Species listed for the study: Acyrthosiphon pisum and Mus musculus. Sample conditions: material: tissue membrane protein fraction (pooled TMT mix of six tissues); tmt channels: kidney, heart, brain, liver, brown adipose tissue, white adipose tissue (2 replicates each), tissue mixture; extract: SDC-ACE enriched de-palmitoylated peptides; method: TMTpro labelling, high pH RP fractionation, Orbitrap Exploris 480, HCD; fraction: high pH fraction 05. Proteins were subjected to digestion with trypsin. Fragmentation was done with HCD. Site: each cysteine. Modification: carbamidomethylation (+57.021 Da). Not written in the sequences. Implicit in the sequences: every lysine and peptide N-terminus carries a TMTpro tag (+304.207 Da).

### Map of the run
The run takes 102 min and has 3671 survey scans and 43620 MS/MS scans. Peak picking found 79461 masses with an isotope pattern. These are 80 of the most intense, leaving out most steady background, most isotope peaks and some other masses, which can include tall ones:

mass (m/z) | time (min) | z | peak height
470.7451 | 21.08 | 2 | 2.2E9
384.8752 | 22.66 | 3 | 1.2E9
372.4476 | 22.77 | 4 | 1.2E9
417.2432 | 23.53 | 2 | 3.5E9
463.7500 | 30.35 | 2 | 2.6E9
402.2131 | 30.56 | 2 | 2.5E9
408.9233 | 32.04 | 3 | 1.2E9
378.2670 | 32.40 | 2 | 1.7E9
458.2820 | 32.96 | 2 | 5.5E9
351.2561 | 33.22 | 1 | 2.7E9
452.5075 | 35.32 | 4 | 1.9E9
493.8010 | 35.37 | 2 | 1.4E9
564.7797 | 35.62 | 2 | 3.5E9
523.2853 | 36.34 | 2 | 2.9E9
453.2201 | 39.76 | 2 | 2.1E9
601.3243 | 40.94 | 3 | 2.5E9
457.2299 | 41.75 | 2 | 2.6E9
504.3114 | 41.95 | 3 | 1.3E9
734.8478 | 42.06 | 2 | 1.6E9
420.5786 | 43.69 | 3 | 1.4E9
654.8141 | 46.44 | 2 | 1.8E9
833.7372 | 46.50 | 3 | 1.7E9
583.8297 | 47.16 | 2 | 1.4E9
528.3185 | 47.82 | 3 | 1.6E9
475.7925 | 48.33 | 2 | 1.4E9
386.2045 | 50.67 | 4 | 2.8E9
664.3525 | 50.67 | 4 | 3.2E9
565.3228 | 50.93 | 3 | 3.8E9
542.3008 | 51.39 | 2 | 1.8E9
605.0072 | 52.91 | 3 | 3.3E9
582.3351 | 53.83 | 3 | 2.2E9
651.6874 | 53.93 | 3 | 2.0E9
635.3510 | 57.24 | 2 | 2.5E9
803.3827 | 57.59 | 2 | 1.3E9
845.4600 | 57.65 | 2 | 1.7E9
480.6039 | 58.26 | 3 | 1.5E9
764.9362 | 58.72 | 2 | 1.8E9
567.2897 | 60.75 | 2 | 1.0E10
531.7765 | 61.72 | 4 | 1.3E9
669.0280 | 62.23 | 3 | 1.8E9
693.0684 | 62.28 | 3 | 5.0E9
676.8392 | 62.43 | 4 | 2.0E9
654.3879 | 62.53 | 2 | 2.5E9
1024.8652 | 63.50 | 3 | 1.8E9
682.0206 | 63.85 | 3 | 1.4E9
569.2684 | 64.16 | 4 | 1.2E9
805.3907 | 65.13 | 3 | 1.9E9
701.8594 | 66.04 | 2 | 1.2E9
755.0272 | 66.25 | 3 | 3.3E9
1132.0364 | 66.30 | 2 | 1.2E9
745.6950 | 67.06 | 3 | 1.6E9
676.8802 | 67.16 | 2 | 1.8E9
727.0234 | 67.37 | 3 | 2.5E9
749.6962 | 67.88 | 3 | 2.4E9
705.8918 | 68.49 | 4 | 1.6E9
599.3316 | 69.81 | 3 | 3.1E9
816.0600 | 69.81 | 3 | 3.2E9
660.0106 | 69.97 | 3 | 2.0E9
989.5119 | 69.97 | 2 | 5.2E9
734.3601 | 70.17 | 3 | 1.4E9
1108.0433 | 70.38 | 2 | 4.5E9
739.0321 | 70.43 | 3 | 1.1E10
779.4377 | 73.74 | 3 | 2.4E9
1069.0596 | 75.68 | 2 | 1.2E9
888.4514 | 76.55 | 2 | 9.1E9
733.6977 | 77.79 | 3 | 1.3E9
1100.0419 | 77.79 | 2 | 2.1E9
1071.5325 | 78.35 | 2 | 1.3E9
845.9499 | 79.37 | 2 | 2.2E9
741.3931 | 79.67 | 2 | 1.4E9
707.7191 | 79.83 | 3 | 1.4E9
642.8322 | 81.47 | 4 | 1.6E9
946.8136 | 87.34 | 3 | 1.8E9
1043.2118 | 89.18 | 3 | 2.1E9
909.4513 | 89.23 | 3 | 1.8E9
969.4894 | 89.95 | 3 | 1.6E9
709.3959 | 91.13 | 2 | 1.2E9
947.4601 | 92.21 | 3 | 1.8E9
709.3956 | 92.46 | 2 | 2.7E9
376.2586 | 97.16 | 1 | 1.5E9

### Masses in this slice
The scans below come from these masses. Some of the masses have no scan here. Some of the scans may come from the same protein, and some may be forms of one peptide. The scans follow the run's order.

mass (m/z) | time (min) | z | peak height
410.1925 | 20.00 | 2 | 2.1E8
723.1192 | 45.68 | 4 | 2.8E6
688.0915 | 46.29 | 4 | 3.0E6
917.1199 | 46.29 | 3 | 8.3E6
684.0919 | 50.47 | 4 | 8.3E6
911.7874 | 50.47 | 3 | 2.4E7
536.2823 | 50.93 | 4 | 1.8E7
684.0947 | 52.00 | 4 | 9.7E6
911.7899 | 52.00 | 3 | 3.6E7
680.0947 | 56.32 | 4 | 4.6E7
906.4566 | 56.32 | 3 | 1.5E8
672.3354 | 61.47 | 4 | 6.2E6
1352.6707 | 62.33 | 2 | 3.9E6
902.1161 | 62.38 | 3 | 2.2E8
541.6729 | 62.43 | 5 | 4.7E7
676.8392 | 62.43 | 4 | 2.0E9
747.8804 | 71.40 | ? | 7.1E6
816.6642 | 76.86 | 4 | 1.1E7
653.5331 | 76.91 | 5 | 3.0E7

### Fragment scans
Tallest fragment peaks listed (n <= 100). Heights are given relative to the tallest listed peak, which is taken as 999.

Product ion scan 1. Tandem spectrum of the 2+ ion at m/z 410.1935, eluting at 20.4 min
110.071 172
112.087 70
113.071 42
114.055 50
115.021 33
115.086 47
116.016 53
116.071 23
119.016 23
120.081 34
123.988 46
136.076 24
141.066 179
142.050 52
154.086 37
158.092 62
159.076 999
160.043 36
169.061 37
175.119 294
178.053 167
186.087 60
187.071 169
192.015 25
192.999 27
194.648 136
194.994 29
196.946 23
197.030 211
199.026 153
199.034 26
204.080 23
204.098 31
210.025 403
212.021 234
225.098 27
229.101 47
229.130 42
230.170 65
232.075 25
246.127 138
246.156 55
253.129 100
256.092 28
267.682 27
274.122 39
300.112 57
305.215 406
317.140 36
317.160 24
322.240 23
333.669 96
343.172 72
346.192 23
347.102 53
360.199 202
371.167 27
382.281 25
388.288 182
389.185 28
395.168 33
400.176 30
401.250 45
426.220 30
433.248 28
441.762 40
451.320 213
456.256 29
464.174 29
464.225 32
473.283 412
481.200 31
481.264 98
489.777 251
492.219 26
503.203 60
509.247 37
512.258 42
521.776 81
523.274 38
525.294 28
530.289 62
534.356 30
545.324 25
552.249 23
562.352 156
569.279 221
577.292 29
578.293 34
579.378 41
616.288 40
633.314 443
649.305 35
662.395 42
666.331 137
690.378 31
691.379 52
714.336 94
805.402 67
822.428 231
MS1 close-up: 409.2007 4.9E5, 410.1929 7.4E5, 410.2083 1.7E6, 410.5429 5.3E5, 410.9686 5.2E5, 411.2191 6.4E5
Call: unknown

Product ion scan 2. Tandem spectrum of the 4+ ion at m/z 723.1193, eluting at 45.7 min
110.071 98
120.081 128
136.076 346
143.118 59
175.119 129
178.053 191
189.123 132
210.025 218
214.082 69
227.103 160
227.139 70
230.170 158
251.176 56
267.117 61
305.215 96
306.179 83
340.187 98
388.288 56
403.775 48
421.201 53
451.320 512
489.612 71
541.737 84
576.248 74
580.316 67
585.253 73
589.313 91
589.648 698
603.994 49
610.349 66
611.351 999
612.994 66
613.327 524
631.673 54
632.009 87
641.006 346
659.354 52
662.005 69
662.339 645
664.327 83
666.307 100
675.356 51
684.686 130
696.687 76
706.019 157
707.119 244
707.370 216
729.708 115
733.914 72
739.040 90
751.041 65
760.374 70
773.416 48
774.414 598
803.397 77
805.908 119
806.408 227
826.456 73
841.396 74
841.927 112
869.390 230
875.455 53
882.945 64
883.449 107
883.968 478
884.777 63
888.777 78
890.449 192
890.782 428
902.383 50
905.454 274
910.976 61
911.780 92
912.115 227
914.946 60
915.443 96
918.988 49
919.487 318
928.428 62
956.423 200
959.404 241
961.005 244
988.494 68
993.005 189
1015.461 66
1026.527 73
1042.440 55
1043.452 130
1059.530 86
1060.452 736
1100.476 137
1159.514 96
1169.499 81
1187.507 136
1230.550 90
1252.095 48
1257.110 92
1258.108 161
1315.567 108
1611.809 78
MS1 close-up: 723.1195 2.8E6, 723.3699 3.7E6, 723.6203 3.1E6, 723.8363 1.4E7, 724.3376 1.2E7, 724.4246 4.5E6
Call: RSENKNEGQDAM[Oxidation]MYCK
Match probability: 0.99
What each peak is:
136.076 → imm(Y)
305.215 → whole tag
306.179 → y2++
451.320 → y1
489.612 → b7+++
589.648 → b10+++
611.351 → y2
613.327 → b11+++
662.339 → b12+++
706.019 → b13+++
707.119 → prec-CH4SO++++
707.370 → prec-CH4SO++++ iso1
733.914 → b7++
760.374 → b14+++
773.416 → b4-H2O
774.414 → y3
826.456 → b9++
875.455 → b10-NH3++
883.968 → b10++
905.454 → y4
910.976 → b11-NH3++
919.487 → b11++
988.494 → y5-CH4SO
993.005 → b12++
1059.530 → y6-CH4SO

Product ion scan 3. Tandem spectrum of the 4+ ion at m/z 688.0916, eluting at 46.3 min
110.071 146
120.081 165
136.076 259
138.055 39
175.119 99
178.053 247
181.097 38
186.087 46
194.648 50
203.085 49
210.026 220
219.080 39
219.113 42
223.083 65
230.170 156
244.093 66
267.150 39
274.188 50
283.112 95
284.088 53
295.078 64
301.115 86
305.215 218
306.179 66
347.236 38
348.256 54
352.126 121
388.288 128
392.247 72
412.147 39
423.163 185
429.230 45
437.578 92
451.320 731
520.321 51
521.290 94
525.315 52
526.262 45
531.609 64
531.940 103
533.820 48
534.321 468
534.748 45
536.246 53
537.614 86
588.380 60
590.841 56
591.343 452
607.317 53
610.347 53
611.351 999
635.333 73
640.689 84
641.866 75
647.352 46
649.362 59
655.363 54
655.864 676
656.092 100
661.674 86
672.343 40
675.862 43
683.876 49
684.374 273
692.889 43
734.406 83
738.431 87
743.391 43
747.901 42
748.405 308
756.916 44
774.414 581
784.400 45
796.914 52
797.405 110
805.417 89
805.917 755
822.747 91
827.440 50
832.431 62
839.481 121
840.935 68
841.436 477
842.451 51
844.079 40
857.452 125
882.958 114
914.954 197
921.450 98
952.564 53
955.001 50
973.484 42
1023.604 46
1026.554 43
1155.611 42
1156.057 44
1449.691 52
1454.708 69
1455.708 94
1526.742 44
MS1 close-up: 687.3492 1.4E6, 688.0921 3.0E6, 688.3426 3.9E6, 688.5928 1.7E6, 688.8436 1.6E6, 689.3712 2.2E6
Relative to scan 2, the neutral mass is about 140.11 Da lighter. The peaks in common include that scan's y1, y2, y2++ and y3.
Call: SENKNEGQDAM[Oxidation]M[Oxidation]YCK
Match probability: 0.99
What each peak is:
136.076 → imm(Y)
186.087 → internal GQ
219.080 → internal AM[Oxidation]
244.093 → internal EN
295.078 → internal M[Oxidation]M[Oxidation]
301.115 → internal NEG
305.215 → whole tag
306.179 → y2++
392.247 → b1
451.320 → y1
521.290 → b2
525.315 → b4-H2O++
534.321 → b4++
534.748 → y5++
591.343 → b5++
611.351 → y2
635.333 → b3
647.352 → b6-NH3++
655.864 → b6++
675.862 → b7-NH3++
684.374 → b7++
748.405 → b8++
774.414 → y3
796.914 → b9-H2O++
797.405 → b9-NH3++
805.917 → b9++
832.431 → b10-H2O++
841.436 → b10++
857.452 → y4-CH4SO
914.954 → b11++
921.450 → y4

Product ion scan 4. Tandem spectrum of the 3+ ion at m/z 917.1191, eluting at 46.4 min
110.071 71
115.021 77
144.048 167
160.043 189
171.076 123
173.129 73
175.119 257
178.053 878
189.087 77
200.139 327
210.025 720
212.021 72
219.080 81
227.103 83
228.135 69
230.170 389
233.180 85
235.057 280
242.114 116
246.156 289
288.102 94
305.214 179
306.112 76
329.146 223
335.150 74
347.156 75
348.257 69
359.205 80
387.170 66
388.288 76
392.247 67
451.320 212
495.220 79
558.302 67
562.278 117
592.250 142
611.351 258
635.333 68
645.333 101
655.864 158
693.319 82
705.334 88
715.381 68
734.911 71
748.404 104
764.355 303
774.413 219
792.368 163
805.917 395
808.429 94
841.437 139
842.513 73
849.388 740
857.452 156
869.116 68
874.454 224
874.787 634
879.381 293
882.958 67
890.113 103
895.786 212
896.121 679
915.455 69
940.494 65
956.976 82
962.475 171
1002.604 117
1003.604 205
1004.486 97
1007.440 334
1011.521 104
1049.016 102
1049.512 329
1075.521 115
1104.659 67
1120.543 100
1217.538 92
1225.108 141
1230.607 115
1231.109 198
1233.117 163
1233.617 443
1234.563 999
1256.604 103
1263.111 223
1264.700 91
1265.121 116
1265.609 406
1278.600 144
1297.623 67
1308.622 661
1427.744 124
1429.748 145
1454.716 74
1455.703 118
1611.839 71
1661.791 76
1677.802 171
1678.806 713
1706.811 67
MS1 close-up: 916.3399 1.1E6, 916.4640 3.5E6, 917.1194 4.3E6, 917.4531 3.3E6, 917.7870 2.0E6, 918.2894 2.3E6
Same neutral mass as scan 3, in a different charge state and at about the same time. Shared peaks include scan 3's b3, b6++, b8++, b9++, b10++, y1, y2 and y3.
Call: SENKNEGQDAM[Oxidation]M[Oxidation]YCK
Match probability: 0.90
What each peak is:
305.214 → whole tag
392.247 → b1
451.320 → y1
611.351 → y2
635.333 → b3
655.864 → b6++
748.404 → b8++
774.413 → y3
805.917 → b9++
841.437 → b10++
857.452 → y4-CH4SO
895.786 → prec-CH4SO+++
1004.486 → y5-CH4SO
1049.016 → y12-H2O++
1075.521 → y6-CH4SO

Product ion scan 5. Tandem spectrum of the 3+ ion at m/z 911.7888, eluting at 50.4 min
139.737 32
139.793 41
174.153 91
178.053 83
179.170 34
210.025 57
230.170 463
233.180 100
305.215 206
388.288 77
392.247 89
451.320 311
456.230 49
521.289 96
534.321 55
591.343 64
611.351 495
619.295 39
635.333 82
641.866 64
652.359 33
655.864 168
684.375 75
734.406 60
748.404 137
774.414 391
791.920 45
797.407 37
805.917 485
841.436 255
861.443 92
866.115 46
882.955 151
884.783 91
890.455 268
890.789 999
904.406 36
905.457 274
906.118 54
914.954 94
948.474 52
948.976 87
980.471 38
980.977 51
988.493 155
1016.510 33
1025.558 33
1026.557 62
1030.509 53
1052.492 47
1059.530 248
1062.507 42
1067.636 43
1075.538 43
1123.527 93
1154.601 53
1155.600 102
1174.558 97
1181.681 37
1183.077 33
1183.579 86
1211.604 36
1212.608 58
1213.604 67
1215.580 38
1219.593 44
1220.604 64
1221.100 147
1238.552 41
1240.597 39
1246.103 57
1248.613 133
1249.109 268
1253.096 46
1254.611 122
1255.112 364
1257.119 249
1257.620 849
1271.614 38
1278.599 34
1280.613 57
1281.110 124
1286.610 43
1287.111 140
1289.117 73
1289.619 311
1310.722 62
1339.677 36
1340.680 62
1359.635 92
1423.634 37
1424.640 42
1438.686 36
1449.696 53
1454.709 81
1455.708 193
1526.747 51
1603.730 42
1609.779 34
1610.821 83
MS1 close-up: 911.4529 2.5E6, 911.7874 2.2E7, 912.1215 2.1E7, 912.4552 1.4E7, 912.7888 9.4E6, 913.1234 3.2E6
Compared with scan 4, the neutral mass is about 15.99 Da lighter. Recurring here: that scan's b3, b6++, b8++, b9++, b10++, y1, y2 and y3.
Call: SENKNEGQDAM[Oxidation]MYCK
Match probability: 0.99
What each peak is:
305.215 → whole tag
392.247 → b1
451.320 → y1
521.289 → b2
534.321 → b4++
591.343 → b5++
611.351 → y2
635.333 → b3
655.864 → b6++
684.375 → b7++
748.404 → b8++
774.414 → y3
797.407 → b9-NH3++
805.917 → b9++
841.436 → b10++
890.455 → prec-CH4SO+++
905.457 → y4
906.118 → prec-NH3+++
914.954 → b11++
980.471 → b12++
980.977 → b12++ iso1
988.493 → y5-CH4SO
1052.492 → y5
1059.530 → y6-CH4SO
1067.636 → b4
1123.527 → y6
1174.558 → y7-CH4SO
1181.681 → b5
1238.552 → y7
1310.722 → b6
1359.635 → y9-CH4SO
1423.634 → y9
1424.640 → y9 iso1
1610.821 → b9

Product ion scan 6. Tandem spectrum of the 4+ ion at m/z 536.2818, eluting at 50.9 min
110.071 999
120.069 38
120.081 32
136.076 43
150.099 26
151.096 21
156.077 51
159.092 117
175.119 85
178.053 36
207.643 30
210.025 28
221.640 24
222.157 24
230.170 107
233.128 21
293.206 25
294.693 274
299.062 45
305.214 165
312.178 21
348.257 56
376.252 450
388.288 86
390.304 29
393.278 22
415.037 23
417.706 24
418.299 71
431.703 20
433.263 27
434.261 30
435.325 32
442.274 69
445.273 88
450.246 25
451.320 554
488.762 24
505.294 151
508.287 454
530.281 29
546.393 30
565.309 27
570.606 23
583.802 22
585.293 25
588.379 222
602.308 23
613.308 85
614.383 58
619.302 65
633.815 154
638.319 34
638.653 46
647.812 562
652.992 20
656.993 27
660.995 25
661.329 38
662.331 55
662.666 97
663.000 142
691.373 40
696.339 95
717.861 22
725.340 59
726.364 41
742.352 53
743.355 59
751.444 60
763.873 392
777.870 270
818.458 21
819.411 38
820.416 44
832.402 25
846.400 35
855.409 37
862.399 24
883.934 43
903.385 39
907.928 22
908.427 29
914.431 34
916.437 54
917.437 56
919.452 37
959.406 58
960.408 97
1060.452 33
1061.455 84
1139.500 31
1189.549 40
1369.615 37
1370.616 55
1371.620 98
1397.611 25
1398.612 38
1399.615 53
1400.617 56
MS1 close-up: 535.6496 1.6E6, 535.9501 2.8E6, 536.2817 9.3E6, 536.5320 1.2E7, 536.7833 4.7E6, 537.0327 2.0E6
Call: AEWERTCGPYHK
Match probability: 0.99
What each peak is:
110.071 → imm(H)
136.076 → imm(Y)
159.092 → imm(W)
294.693 → y2++
305.214 → whole tag
348.257 → a1
376.252 → b1
451.320 → y1
488.762 → b5++
505.294 → b2
530.281 → b6-H2O++
583.802 → y7++
588.379 → y2
619.302 → b7++
647.812 → b8++
691.373 → b3
696.339 → b9++
717.861 → y9-NH3++
751.444 → y3
777.870 → b10++
819.411 → y10++
820.416 → b4
846.400 → b11++
883.934 → y11++

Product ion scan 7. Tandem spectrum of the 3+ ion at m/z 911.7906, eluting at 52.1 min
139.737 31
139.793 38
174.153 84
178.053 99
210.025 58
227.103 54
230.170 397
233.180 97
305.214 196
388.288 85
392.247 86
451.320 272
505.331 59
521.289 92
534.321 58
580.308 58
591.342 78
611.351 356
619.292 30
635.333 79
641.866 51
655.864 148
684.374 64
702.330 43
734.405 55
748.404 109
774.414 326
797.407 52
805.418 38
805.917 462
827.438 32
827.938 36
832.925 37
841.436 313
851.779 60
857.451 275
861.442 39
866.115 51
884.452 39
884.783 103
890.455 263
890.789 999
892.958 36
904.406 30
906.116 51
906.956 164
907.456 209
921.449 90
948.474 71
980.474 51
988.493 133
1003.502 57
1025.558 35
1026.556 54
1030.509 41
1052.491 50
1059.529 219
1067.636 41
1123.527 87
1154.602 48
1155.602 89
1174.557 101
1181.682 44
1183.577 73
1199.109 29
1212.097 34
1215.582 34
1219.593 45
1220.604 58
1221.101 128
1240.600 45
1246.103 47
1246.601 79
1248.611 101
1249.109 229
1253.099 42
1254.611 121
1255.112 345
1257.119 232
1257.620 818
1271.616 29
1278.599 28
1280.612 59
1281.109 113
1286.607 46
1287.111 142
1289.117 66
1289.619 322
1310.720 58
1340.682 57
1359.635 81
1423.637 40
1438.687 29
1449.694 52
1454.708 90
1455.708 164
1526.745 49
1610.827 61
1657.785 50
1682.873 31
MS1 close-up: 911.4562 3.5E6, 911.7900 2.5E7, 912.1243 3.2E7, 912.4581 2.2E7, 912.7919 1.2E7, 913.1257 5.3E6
The same precursor as scan 5, but 2 min later. A modification may sit on another residue here, which would move the fragments between the two sites. Recurring here: that scan's b10++, b12++, y1, y2, y3, y5, y6 and y9.
Call: SENKNEGQDAMM[Oxidation]YCK
Match probability: 0.99
What each peak is:
305.214 → whole tag
392.247 → b1
451.320 → y1
521.289 → b2
534.321 → b4++
591.342 → b5++
611.351 → y2
635.333 → b3
655.864 → b6++
684.374 → b7++
748.404 → b8++
774.414 → y3
797.407 → b9-NH3++
805.917 → b9++
832.925 → b10-NH3++
841.436 → b10++
857.451 → y4-CH4SO
890.455 → prec-CH4SO+++
906.116 → prec-NH3+++
906.956 → b11++
907.456 → b11++ iso1
921.449 → y4
980.474 → b12++
988.493 → y5-CH4SO
1052.491 → y5
1059.529 → y6-CH4SO
1067.636 → b4
1123.527 → y6
1174.557 → y7-CH4SO
1181.682 → b5
1310.720 → b6
1359.635 → y9-CH4SO
1423.637 → y9
1610.827 → b9

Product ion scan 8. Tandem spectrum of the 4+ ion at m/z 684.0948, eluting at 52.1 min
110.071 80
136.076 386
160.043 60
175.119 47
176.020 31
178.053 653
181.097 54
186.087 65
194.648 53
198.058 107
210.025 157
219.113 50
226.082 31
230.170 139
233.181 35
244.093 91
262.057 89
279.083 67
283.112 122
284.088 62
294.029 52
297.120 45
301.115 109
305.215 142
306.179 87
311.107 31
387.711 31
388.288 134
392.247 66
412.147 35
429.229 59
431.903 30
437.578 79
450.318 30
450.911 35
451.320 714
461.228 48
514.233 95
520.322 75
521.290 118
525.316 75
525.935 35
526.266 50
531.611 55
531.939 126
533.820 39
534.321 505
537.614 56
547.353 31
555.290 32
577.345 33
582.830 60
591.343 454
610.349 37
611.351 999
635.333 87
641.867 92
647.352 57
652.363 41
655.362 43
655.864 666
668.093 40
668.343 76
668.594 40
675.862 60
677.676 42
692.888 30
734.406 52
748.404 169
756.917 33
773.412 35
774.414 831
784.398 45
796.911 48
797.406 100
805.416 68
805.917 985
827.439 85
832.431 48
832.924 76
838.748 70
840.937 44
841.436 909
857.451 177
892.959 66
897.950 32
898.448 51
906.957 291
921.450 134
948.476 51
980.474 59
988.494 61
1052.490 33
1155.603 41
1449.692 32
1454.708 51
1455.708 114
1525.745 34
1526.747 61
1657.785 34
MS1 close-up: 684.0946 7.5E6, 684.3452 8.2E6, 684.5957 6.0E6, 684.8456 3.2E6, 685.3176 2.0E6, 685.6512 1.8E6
Same neutral mass as scan 7, in a different charge state and at about the same time. Shared peaks include that scan's b10++, b11++, b12++, y1, y2, y3, y4 and y5.
Call: SENKNEGQDAMM[Oxidation]YCK
Match probability: 0.99
What each peak is:
136.076 → imm(Y)
186.087 → internal GQ
226.082 → internal EN-H2O
244.093 → internal EN
279.083 → internal MM[Oxidation]
283.112 → internal M[Oxidation]Y-CO
301.115 → internal NEG
305.215 → whole tag
306.179 → y2++
311.107 → internal M[Oxidation]Y
387.711 → y3++
392.247 → b1
429.229 → y4-CH4SO++
451.320 → y1
461.228 → y4++
521.290 → b2
525.316 → b4-H2O++
534.321 → b4++
547.353 → internal NK
582.830 → b5-NH3++
591.343 → b5++
611.351 → y2
635.333 → b3
647.352 → b6-NH3++
655.864 → b6++
668.093 → prec-CH4SO++++
668.343 → prec-CH4SO++++ iso1
668.594 → prec-CH4SO++++ iso2
675.862 → b7-NH3++
748.404 → b8++
774.414 → y3
796.911 → b9-H2O++
797.406 → b9-NH3++
805.917 → b9++
832.431 → b10-H2O++
832.924 → b10-NH3++
841.436 → b10++
857.451 → y4-CH4SO
897.950 → b11-H2O++
898.448 → b11-NH3++
906.957 → b11++
921.450 → y4
980.474 → b12++
988.494 → y5-CH4SO
1052.490 → y5

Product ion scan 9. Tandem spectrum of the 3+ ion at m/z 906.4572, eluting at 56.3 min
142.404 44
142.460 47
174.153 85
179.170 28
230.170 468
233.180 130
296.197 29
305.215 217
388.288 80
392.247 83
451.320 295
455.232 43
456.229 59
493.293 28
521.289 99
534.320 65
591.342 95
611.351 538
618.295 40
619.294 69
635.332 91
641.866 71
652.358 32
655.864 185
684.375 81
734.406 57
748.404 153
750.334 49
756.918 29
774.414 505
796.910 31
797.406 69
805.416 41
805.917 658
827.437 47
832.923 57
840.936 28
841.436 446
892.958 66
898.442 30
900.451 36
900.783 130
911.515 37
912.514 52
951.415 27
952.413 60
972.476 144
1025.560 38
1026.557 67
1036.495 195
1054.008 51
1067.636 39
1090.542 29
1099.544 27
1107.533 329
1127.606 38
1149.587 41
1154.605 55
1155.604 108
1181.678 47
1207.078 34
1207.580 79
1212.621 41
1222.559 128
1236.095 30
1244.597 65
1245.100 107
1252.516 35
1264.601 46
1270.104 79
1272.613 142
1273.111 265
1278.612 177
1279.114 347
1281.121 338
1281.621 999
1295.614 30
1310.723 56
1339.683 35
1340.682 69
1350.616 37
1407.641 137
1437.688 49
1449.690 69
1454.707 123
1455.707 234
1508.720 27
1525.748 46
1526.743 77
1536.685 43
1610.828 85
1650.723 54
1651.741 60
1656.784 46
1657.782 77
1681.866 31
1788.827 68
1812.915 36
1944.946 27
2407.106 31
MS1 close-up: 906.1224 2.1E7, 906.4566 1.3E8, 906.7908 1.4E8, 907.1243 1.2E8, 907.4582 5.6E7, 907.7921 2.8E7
Against scan 5, the neutral mass is about 15.99 Da lighter. Recurring here: scan 5's b7++, b8++, b9, b9++, b10++, y1, y2 and y3. Shifted by that mass, divided by the ion's charge: scan 5's b12++ to 972.476, y5 to 1036.495, y6 to 1107.533, y7 to 1222.559, y9 to 1407.641.
Call: SENKNEGQDAMMYCK
Match probability: 0.99
What each peak is:
305.215 → whole tag
392.247 → b1
451.320 → y1
493.293 → a2
521.289 → b2
534.320 → b4++
591.342 → b5++
611.351 → y2
635.332 → b3
655.864 → b6++
684.375 → b7++
748.404 → b8++
774.414 → y3
796.910 → b9-H2O++
797.406 → b9-NH3++
805.917 → b9++
832.923 → b10-NH3++
841.436 → b10++
898.442 → b11-NH3++
900.451 → prec-H2O+++
900.783 → prec-NH3+++
972.476 → b12++
1036.495 → y5
1054.008 → b13++
1067.636 → b4
1107.533 → y6
1181.678 → b5
1222.559 → y7
1310.723 → b6
1350.616 → y8
1407.641 → y9
1536.685 → y10
1610.828 → b9
1650.723 → y11
1681.866 → b10
1812.915 → b11

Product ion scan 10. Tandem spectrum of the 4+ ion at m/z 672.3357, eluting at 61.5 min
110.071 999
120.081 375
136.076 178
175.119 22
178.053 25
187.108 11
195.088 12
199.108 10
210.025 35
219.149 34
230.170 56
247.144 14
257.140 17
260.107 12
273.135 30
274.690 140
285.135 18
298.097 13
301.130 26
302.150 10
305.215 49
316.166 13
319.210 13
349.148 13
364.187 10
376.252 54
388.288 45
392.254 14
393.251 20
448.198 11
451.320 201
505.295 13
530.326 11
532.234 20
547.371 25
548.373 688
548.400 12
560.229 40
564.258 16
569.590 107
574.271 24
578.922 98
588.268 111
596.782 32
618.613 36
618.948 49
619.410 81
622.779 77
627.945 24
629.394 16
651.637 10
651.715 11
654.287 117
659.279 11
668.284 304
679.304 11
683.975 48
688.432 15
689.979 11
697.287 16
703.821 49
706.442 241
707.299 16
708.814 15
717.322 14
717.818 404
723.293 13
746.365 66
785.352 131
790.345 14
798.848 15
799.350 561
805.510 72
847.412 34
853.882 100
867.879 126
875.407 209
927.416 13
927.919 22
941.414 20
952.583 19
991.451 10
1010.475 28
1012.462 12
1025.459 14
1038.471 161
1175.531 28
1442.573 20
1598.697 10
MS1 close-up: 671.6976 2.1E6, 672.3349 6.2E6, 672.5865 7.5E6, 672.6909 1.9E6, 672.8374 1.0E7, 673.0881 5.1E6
Call: AED[Dehydrated]SGEYHCVYHFVSAPK
Match probability: 0.80
Other candidates: AEDS[Dehydrated]GEYHCVYHFVSAPK, 0.05; something unlisted, 0.15
The peaks do not settle the modification site.
What each peak is, taking the likeliest candidate:
110.071 → imm(H)
120.081 → imm(F)
136.076 → imm(Y)
187.108 → internal VS
219.149 → internal FV-CO
247.144 → internal FV
257.140 → internal HF-CO
260.107 → internal CV
273.135 → internal YH-CO
274.690 → y2++
285.135 → internal HF
298.097 → internal HC
301.130 → internal YH
305.215 → whole tag
376.252 → b1
448.198 → internal YHF
451.320 → y1
505.295 → b2
548.373 → y2
560.229 → internal YHCV
578.922 → b12+++
588.268 → b8++
619.410 → y3
627.945 → b13+++
659.279 → b9-H2O++
668.284 → b9++
688.432 → y4-H2O
689.979 → b15+++
706.442 → y4
708.814 → b10-H2O++
717.818 → b10++
746.365 → b5
790.345 → b11-H2O++
799.350 → b11++
805.510 → y5
847.412 → a6
867.879 → b12++
875.407 → b6
941.414 → b13++
952.583 → y6
1010.475 → a7
1025.459 → b15-H2O++
1038.471 → b7
1175.531 → b8

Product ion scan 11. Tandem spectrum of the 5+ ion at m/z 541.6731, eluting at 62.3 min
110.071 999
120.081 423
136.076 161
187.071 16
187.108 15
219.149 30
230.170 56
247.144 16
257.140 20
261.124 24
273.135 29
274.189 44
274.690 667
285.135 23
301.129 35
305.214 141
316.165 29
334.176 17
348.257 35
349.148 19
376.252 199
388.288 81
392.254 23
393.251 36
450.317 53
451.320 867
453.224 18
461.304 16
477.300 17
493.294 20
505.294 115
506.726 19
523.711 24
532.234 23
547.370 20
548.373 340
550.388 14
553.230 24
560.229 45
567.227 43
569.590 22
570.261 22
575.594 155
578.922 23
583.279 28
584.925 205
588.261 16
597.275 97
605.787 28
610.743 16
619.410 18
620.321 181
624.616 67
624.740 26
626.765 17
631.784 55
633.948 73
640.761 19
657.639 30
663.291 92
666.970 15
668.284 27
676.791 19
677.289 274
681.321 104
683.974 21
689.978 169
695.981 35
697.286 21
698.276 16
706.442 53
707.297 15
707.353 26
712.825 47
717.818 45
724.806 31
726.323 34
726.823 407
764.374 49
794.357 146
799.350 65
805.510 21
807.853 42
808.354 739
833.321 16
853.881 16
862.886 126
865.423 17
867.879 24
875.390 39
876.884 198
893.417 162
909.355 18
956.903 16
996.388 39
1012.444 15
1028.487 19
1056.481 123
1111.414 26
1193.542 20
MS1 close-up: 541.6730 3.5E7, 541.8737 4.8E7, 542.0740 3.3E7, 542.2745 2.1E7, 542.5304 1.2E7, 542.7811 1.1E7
Call: AEDSGEYHCVYHFVSAPK
Match probability: 0.99
What each peak is:
110.071 → imm(H)
120.081 → imm(F)
136.076 → imm(Y)
187.071 → internal GE
187.108 → internal VS
219.149 → internal FV-CO
247.144 → internal FV
257.140 → internal HF-CO
273.135 → internal YH-CO
274.690 → y2++
285.135 → internal HF
301.129 → internal YH
305.214 → whole tag
316.165 → internal FVS-H2O
334.176 → internal FVS
348.257 → a1
376.252 → b1
451.320 → y1
477.300 → a2
505.294 → b2
548.373 → y2
560.229 → internal YHCV
584.925 → b12+++
597.275 → b8++
619.410 → y3
620.321 → b3
633.948 → b13+++
666.970 → b14+++
668.284 → b9-H2O++
677.289 → b9++
695.981 → b15+++
706.442 → y4
707.353 → b4
717.818 → b10-H2O++
726.823 → b10++
764.374 → b5
799.350 → b11-H2O++
805.510 → y5
808.354 → b11++
865.423 → a6
867.879 → b12-H2O++
876.884 → b12++
893.417 → b6
1028.487 → a7
1056.481 → b7
1193.542 → b8

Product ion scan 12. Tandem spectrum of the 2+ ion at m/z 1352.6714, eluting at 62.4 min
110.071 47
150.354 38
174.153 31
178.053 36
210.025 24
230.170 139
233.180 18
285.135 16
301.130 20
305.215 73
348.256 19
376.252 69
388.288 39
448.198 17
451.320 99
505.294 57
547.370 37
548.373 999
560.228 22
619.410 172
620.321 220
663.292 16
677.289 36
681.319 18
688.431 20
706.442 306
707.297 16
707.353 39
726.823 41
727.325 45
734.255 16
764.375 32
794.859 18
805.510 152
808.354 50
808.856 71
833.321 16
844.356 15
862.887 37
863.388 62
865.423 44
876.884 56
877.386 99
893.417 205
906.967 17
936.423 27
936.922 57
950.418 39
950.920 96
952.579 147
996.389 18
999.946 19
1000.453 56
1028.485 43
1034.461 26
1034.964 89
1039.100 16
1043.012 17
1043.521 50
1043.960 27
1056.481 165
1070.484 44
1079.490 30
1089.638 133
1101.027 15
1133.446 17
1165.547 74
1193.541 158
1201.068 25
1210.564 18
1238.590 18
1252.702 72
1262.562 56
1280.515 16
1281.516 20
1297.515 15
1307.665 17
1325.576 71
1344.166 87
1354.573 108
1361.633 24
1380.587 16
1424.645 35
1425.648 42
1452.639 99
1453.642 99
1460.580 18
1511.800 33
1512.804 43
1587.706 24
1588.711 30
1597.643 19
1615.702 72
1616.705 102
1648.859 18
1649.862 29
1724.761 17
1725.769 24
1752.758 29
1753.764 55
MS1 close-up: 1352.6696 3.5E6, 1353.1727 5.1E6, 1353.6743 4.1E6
The same neutral mass as scan 11, in a different charge state and at about the same time. Shared peaks include scan 11's b10++, b11++, b12++, y1, y2, y3, y4 and y5.
Call: AEDSGEYHCVYHFVSAPK
Match probability: 0.99
What each peak is:
110.071 → imm(H)
285.135 → internal HF
301.130 → internal YH
305.215 → whole tag
348.256 → a1
376.252 → b1
448.198 → internal YHF
451.320 → y1
505.294 → b2
548.373 → y2
560.228 → internal YHCV
619.410 → y3
620.321 → b3
677.289 → b9++
688.431 → y4-H2O
706.442 → y4
707.353 → b4
726.823 → b10++
727.325 → b10++ iso1
764.375 → b5
805.510 → y5
808.354 → b11++
808.856 → b11++ iso1
865.423 → a6
876.884 → b12++
877.386 → b12++ iso1
893.417 → b6
950.418 → b13++
952.579 → y6
999.946 → b14++
1028.485 → a7
1034.461 → b15-H2O++
1043.012 → y15++
1056.481 → b7
1089.638 → y7
1165.547 → a8
1193.541 → b8
1252.702 → y8
1344.166 → prec-NH3++
1424.645 → a10
1425.648 → a10 iso1
1452.639 → b10
1453.642 → b10 iso1
1511.800 → y10
1512.804 → y10 iso1
1587.706 → a11
1588.711 → a11 iso1
1615.702 → b11
1616.705 → b11 iso1
1648.859 → y11
1649.862 → y11 iso1
1724.761 → a12
1725.769 → a12 iso1
1752.758 → b12
1753.764 → b12 iso1

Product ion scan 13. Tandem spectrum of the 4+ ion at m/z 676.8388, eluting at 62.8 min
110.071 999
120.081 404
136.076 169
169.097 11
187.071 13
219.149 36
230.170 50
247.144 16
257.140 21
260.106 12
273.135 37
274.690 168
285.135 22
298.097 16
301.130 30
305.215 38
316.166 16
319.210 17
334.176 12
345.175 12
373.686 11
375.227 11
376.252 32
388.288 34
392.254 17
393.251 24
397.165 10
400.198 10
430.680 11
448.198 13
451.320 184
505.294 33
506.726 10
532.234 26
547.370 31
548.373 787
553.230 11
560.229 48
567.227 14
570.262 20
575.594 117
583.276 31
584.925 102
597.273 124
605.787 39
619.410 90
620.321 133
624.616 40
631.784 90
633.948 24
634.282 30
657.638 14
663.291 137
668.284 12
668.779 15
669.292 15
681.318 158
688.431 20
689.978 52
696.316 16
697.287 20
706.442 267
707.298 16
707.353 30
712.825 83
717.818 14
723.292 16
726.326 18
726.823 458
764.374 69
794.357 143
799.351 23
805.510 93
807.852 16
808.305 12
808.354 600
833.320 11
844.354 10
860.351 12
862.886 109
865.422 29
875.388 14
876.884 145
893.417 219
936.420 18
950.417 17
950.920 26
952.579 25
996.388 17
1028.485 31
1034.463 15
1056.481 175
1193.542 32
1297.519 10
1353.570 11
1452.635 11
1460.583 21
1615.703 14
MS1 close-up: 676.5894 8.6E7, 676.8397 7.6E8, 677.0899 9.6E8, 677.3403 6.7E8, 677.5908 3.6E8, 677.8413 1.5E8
Same neutral mass as scan 12, in a different charge state and at about the same time. Shared peaks include scan 12's b12++, b13++, y1, y2, y3, y4, y5 and y6.
Call: AEDSGEYHCVYHFVSAPK
Match probability: 0.99
What each peak is:
110.071 → imm(H)
120.081 → imm(F)
136.076 → imm(Y)
169.097 → internal AP
187.071 → internal GE
219.149 → internal FV-CO
247.144 → internal FV
257.140 → internal HF-CO
260.106 → internal CV
273.135 → internal YH-CO
274.690 → y2++
285.135 → internal HF
298.097 → internal HC
301.130 → internal YH
305.215 → whole tag
316.166 → internal FVS-H2O
334.176 → internal FVS
376.252 → b1
397.165 → internal HCV
400.198 → internal VYH
448.198 → internal YHF
451.320 → y1
505.294 → b2
548.373 → y2
560.229 → internal YHCV
584.925 → b12+++
597.273 → b8++
619.410 → y3
620.321 → b3
633.948 → b13+++
634.282 → b13+++ iso1
668.284 → b9-H2O++
688.431 → y4-H2O
706.442 → y4
707.353 → b4
717.818 → b10-H2O++
726.823 → b10++
764.374 → b5
799.351 → b11-H2O++
805.510 → y5
808.354 → b11++
865.422 → a6
876.884 → b12++
893.417 → b6
950.417 → b13++
950.920 → b13++ iso1
952.579 → y6
1028.485 → a7
1034.463 → b15-H2O++
1056.481 → b7
1193.542 → b8
1353.570 → b9
1452.635 → b10
1615.703 → b11

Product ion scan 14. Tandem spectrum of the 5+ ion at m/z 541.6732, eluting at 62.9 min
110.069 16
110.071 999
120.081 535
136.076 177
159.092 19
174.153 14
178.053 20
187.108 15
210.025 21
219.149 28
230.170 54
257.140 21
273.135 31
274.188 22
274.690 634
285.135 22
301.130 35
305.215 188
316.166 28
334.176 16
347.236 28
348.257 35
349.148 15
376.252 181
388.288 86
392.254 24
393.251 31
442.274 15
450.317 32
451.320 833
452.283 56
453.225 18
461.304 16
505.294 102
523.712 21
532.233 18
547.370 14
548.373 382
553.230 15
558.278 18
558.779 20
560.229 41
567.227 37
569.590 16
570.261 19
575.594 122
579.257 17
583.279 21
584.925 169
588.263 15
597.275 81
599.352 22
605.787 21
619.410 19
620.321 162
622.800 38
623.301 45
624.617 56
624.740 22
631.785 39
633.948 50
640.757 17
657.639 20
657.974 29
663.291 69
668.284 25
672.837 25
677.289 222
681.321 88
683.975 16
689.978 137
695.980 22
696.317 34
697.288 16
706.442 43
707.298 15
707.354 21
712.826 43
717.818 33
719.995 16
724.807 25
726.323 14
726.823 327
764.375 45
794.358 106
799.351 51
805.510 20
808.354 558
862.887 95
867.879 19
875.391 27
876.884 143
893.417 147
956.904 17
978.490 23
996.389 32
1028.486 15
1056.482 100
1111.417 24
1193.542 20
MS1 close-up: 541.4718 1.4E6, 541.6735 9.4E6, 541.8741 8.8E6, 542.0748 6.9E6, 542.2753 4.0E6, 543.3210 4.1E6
Same precursor as scan 11. Shared peaks include that scan's b13+++, b15+++, y1, y2, y2++, y3, y4 and y5.
Call: AEDSGEYHCVYHFVSAPK
Match probability: 0.99
What each peak is:
110.071 → imm(H)
120.081 → imm(F)
136.076 → imm(Y)
187.108 → internal VS
257.140 → internal HF-CO
273.135 → internal YH-CO
274.690 → y2++
285.135 → internal HF
301.130 → internal YH
305.215 → whole tag
316.166 → internal FVS-H2O
334.176 → internal FVS
348.257 → a1
376.252 → b1
451.320 → y1
505.294 → b2
548.373 → y2
560.229 → internal YHCV
584.925 → b12+++
588.263 → b8-H2O++
597.275 → b8++
619.410 → y3
620.321 → b3
633.948 → b13+++
668.284 → b9-H2O++
677.289 → b9++
695.980 → b15+++
696.317 → b15+++ iso1
706.442 → y4
707.354 → b4
717.818 → b10-H2O++
726.823 → b10++
764.375 → b5
799.351 → b11-H2O++
805.510 → y5
808.354 → b11++
867.879 → b12-H2O++
876.884 → b12++
893.417 → b6
1028.486 → a7
1056.482 → b7
1193.542 → b8

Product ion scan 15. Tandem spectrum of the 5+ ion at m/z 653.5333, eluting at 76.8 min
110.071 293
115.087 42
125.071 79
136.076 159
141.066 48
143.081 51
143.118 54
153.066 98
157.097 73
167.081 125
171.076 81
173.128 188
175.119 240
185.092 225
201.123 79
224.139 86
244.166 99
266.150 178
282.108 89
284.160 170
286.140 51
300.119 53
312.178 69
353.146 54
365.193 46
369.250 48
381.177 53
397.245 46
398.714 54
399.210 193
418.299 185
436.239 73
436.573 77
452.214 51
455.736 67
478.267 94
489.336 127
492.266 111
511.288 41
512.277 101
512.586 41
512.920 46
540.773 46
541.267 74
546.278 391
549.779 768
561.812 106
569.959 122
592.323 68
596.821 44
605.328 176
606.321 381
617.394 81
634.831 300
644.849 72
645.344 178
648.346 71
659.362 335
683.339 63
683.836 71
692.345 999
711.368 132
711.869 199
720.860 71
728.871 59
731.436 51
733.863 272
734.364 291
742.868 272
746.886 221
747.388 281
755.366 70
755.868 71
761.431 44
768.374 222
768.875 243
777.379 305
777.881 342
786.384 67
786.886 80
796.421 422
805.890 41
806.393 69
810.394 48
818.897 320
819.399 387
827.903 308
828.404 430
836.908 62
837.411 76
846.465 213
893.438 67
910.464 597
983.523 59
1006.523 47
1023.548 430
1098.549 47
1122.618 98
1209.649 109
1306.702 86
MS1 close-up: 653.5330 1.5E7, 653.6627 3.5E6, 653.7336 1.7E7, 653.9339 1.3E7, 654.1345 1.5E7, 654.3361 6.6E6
Call: IAQNDHDLGDTSTVADPSVINHLFSHR
Match probability: 0.99
What each peak is:
110.071 → imm(H)
157.097 → internal PS-CO
167.081 → internal PS-H2O
173.128 → internal TV-CO
175.119 → y1
185.092 → internal PS
201.123 → internal TV
266.150 → internal PSV-H2O
282.108 → internal DPS-H2O
284.160 → internal PSV
286.140 → internal DLG
300.119 → internal DPS
312.178 → y2
365.193 → internal INH
397.245 → internal PSVI
398.714 → y6++
399.210 → y3
418.299 → b1
436.239 → y11+++
436.573 → y11+++ iso1
455.736 → y7++
489.336 → b2
492.266 → b6++
511.288 → internal PSVIN
512.277 → y8++
540.773 → b7-H2O++
541.267 → b7-NH3++
546.278 → y4
549.779 → b7++
561.812 → y9++
596.821 → y10-NH3++
605.328 → y10++
606.321 → b8++
617.394 → b3
634.831 → b9++
644.849 → y11-H2O++
645.344 → y11-NH3++
648.346 → internal PSVINH
659.362 → y5
683.339 → b10-H2O++
683.836 → b10-NH3++
692.345 → b10++
711.368 → y12++
711.869 → y12++ iso1
731.436 → b4
733.863 → b11-H2O++
734.364 → b11-H2O++ iso1
742.868 → b11++
746.886 → y13++
747.388 → y13++ iso1
777.379 → b12-H2O++
777.881 → b12-H2O++ iso1
786.384 → b12++
786.886 → b12++ iso1
796.421 → y6
827.903 → b13-H2O++
828.404 → b13-H2O++ iso1
836.908 → b13++
837.411 → b13++ iso1
846.465 → b5
893.438 → y7-NH3
910.464 → y7
983.523 → b6
1006.523 → y8-NH3
1023.548 → y8
1098.549 → b7
1122.618 → y9
1209.649 → y10
1306.702 → y11

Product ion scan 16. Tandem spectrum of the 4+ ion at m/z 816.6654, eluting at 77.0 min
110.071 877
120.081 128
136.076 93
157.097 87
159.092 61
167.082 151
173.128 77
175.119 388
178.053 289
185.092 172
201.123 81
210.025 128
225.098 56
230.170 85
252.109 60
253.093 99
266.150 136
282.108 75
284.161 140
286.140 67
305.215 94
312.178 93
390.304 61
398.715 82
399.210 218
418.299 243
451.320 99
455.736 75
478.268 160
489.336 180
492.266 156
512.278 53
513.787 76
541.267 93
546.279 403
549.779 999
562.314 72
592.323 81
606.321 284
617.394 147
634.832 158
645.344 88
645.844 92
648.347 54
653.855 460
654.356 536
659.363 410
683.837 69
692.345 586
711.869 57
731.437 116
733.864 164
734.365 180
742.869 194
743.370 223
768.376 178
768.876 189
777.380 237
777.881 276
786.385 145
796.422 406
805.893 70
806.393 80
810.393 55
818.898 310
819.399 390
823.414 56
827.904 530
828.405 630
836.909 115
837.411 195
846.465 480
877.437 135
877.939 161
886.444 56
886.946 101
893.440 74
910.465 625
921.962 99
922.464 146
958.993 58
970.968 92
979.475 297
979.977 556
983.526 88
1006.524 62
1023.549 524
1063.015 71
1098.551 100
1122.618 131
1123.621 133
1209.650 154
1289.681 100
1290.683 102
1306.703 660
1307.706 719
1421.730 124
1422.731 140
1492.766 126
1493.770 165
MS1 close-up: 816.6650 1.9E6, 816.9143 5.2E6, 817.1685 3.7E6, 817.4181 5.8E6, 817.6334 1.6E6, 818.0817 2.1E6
The same neutral mass as scan 15, in a different charge state and at about the same time. Shared peaks include scan 15's y6++, y7, y7++, y8, y8++, y9, y10 and y11.
Call: IAQNDHDLGDTSTVADPSVINHLFSHR
Match probability: 0.99
What each peak is:
110.071 → imm(H)
120.081 → imm(F)
157.097 → internal PS-CO
167.082 → internal PS-H2O
173.128 → internal TV-CO
175.119 → y1
185.092 → internal PS
201.123 → internal TV
225.098 → internal SH
252.109 → internal NH
253.093 → internal DH
266.150 → internal PSV-H2O
284.161 → internal PSV
286.140 → internal DLG
305.215 → whole tag
312.178 → y2
390.304 → a1
398.715 → y6++
399.210 → y3
418.299 → b1
455.736 → y7++
489.336 → b2
492.266 → b6++
512.278 → y8++
541.267 → b7-NH3++
546.279 → y4
549.779 → b7++
606.321 → b8++
617.394 → b3
634.832 → b9++
645.344 → y11-NH3++
645.844 → y11-NH3++ iso1
648.347 → internal PSVINH
653.855 → y11++
654.356 → y11++ iso1
659.363 → y5
683.837 → b10-NH3++
692.345 → b10++
731.437 → b4
733.864 → b11-H2O++
734.365 → b11-H2O++ iso1
742.869 → b11++
743.370 → b11++ iso1
777.380 → b12-H2O++
777.881 → b12-H2O++ iso1
786.385 → b12++
796.422 → y6
827.904 → b13-H2O++
828.405 → b13-H2O++ iso1
836.909 → b13++
837.411 → b13++ iso1
846.465 → b5
877.437 → b14-H2O++
877.939 → b14-H2O++ iso1
886.444 → b14++
886.946 → b14++ iso1
893.440 → y7-NH3
910.465 → y7
921.962 → b15++
922.464 → b15++ iso1
970.968 → b16-NH3++
979.475 → b16++
979.977 → b16++ iso1
983.526 → b6
1006.524 → y8-NH3
1023.549 → y8
1063.015 → b18-NH3++
1098.551 → b7
1122.618 → y9
1123.621 → y9 iso1
1209.650 → y10
1289.681 → y11-NH3
1290.683 → y11-NH3 iso1
1306.703 → y11
1307.706 → y11 iso1
1421.730 → y12
1422.731 → y12 iso1
1492.766 → y13
1493.770 → y13 iso1

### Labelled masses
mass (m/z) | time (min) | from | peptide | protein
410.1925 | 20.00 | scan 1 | unknown | -
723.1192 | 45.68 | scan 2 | RSENKNEGQDAM[Oxidation]MYCK | Nptn
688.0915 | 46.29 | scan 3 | SENKNEGQDAM[Oxidation]M[Oxidation]YCK | Nptn
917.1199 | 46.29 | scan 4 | SENKNEGQDAM[Oxidation]M[Oxidation]YCK | Nptn
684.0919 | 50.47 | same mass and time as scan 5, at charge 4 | SENKNEGQDAM[Oxidation]MYCK | Nptn
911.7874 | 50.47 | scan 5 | SENKNEGQDAM[Oxidation]MYCK | Nptn
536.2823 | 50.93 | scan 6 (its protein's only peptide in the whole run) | AEWERTCGPYHK | Mrpl38 (rests on one peptide)
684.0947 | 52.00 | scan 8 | SENKNEGQDAMM[Oxidation]YCK | Nptn
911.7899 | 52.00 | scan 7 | SENKNEGQDAMM[Oxidation]YCK | Nptn
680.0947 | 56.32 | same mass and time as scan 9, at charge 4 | SENKNEGQDAMMYCK | Nptn
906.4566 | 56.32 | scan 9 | SENKNEGQDAMMYCK | Nptn
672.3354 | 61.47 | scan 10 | AED[Dehydrated]SGEYHCVYHFVSAPK (site uncertain) | Nptn
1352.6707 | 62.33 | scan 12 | AEDSGEYHCVYHFVSAPK | Nptn
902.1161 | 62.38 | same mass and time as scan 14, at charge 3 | AEDSGEYHCVYHFVSAPK | Nptn
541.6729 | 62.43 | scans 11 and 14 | AEDSGEYHCVYHFVSAPK | Nptn
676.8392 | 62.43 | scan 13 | AEDSGEYHCVYHFVSAPK | Nptn
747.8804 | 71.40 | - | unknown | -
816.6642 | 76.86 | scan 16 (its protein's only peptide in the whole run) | IAQNDHDLGDTSTVADPSVINHLFSHR | Acss2 (rests on one peptide)
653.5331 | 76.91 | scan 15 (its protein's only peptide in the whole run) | IAQNDHDLGDTSTVADPSVINHLFSHR | Acss2 (rests on one peptide)

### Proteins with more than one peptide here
- Scans 2, 3, 4, 5, 7, 8, 9, 10, 11, 12, 13 and 14: 3 peptides of Neuroplastin (Nptn, P97300). These scans cover residues 209-226 and 244-259 of its 397 residues.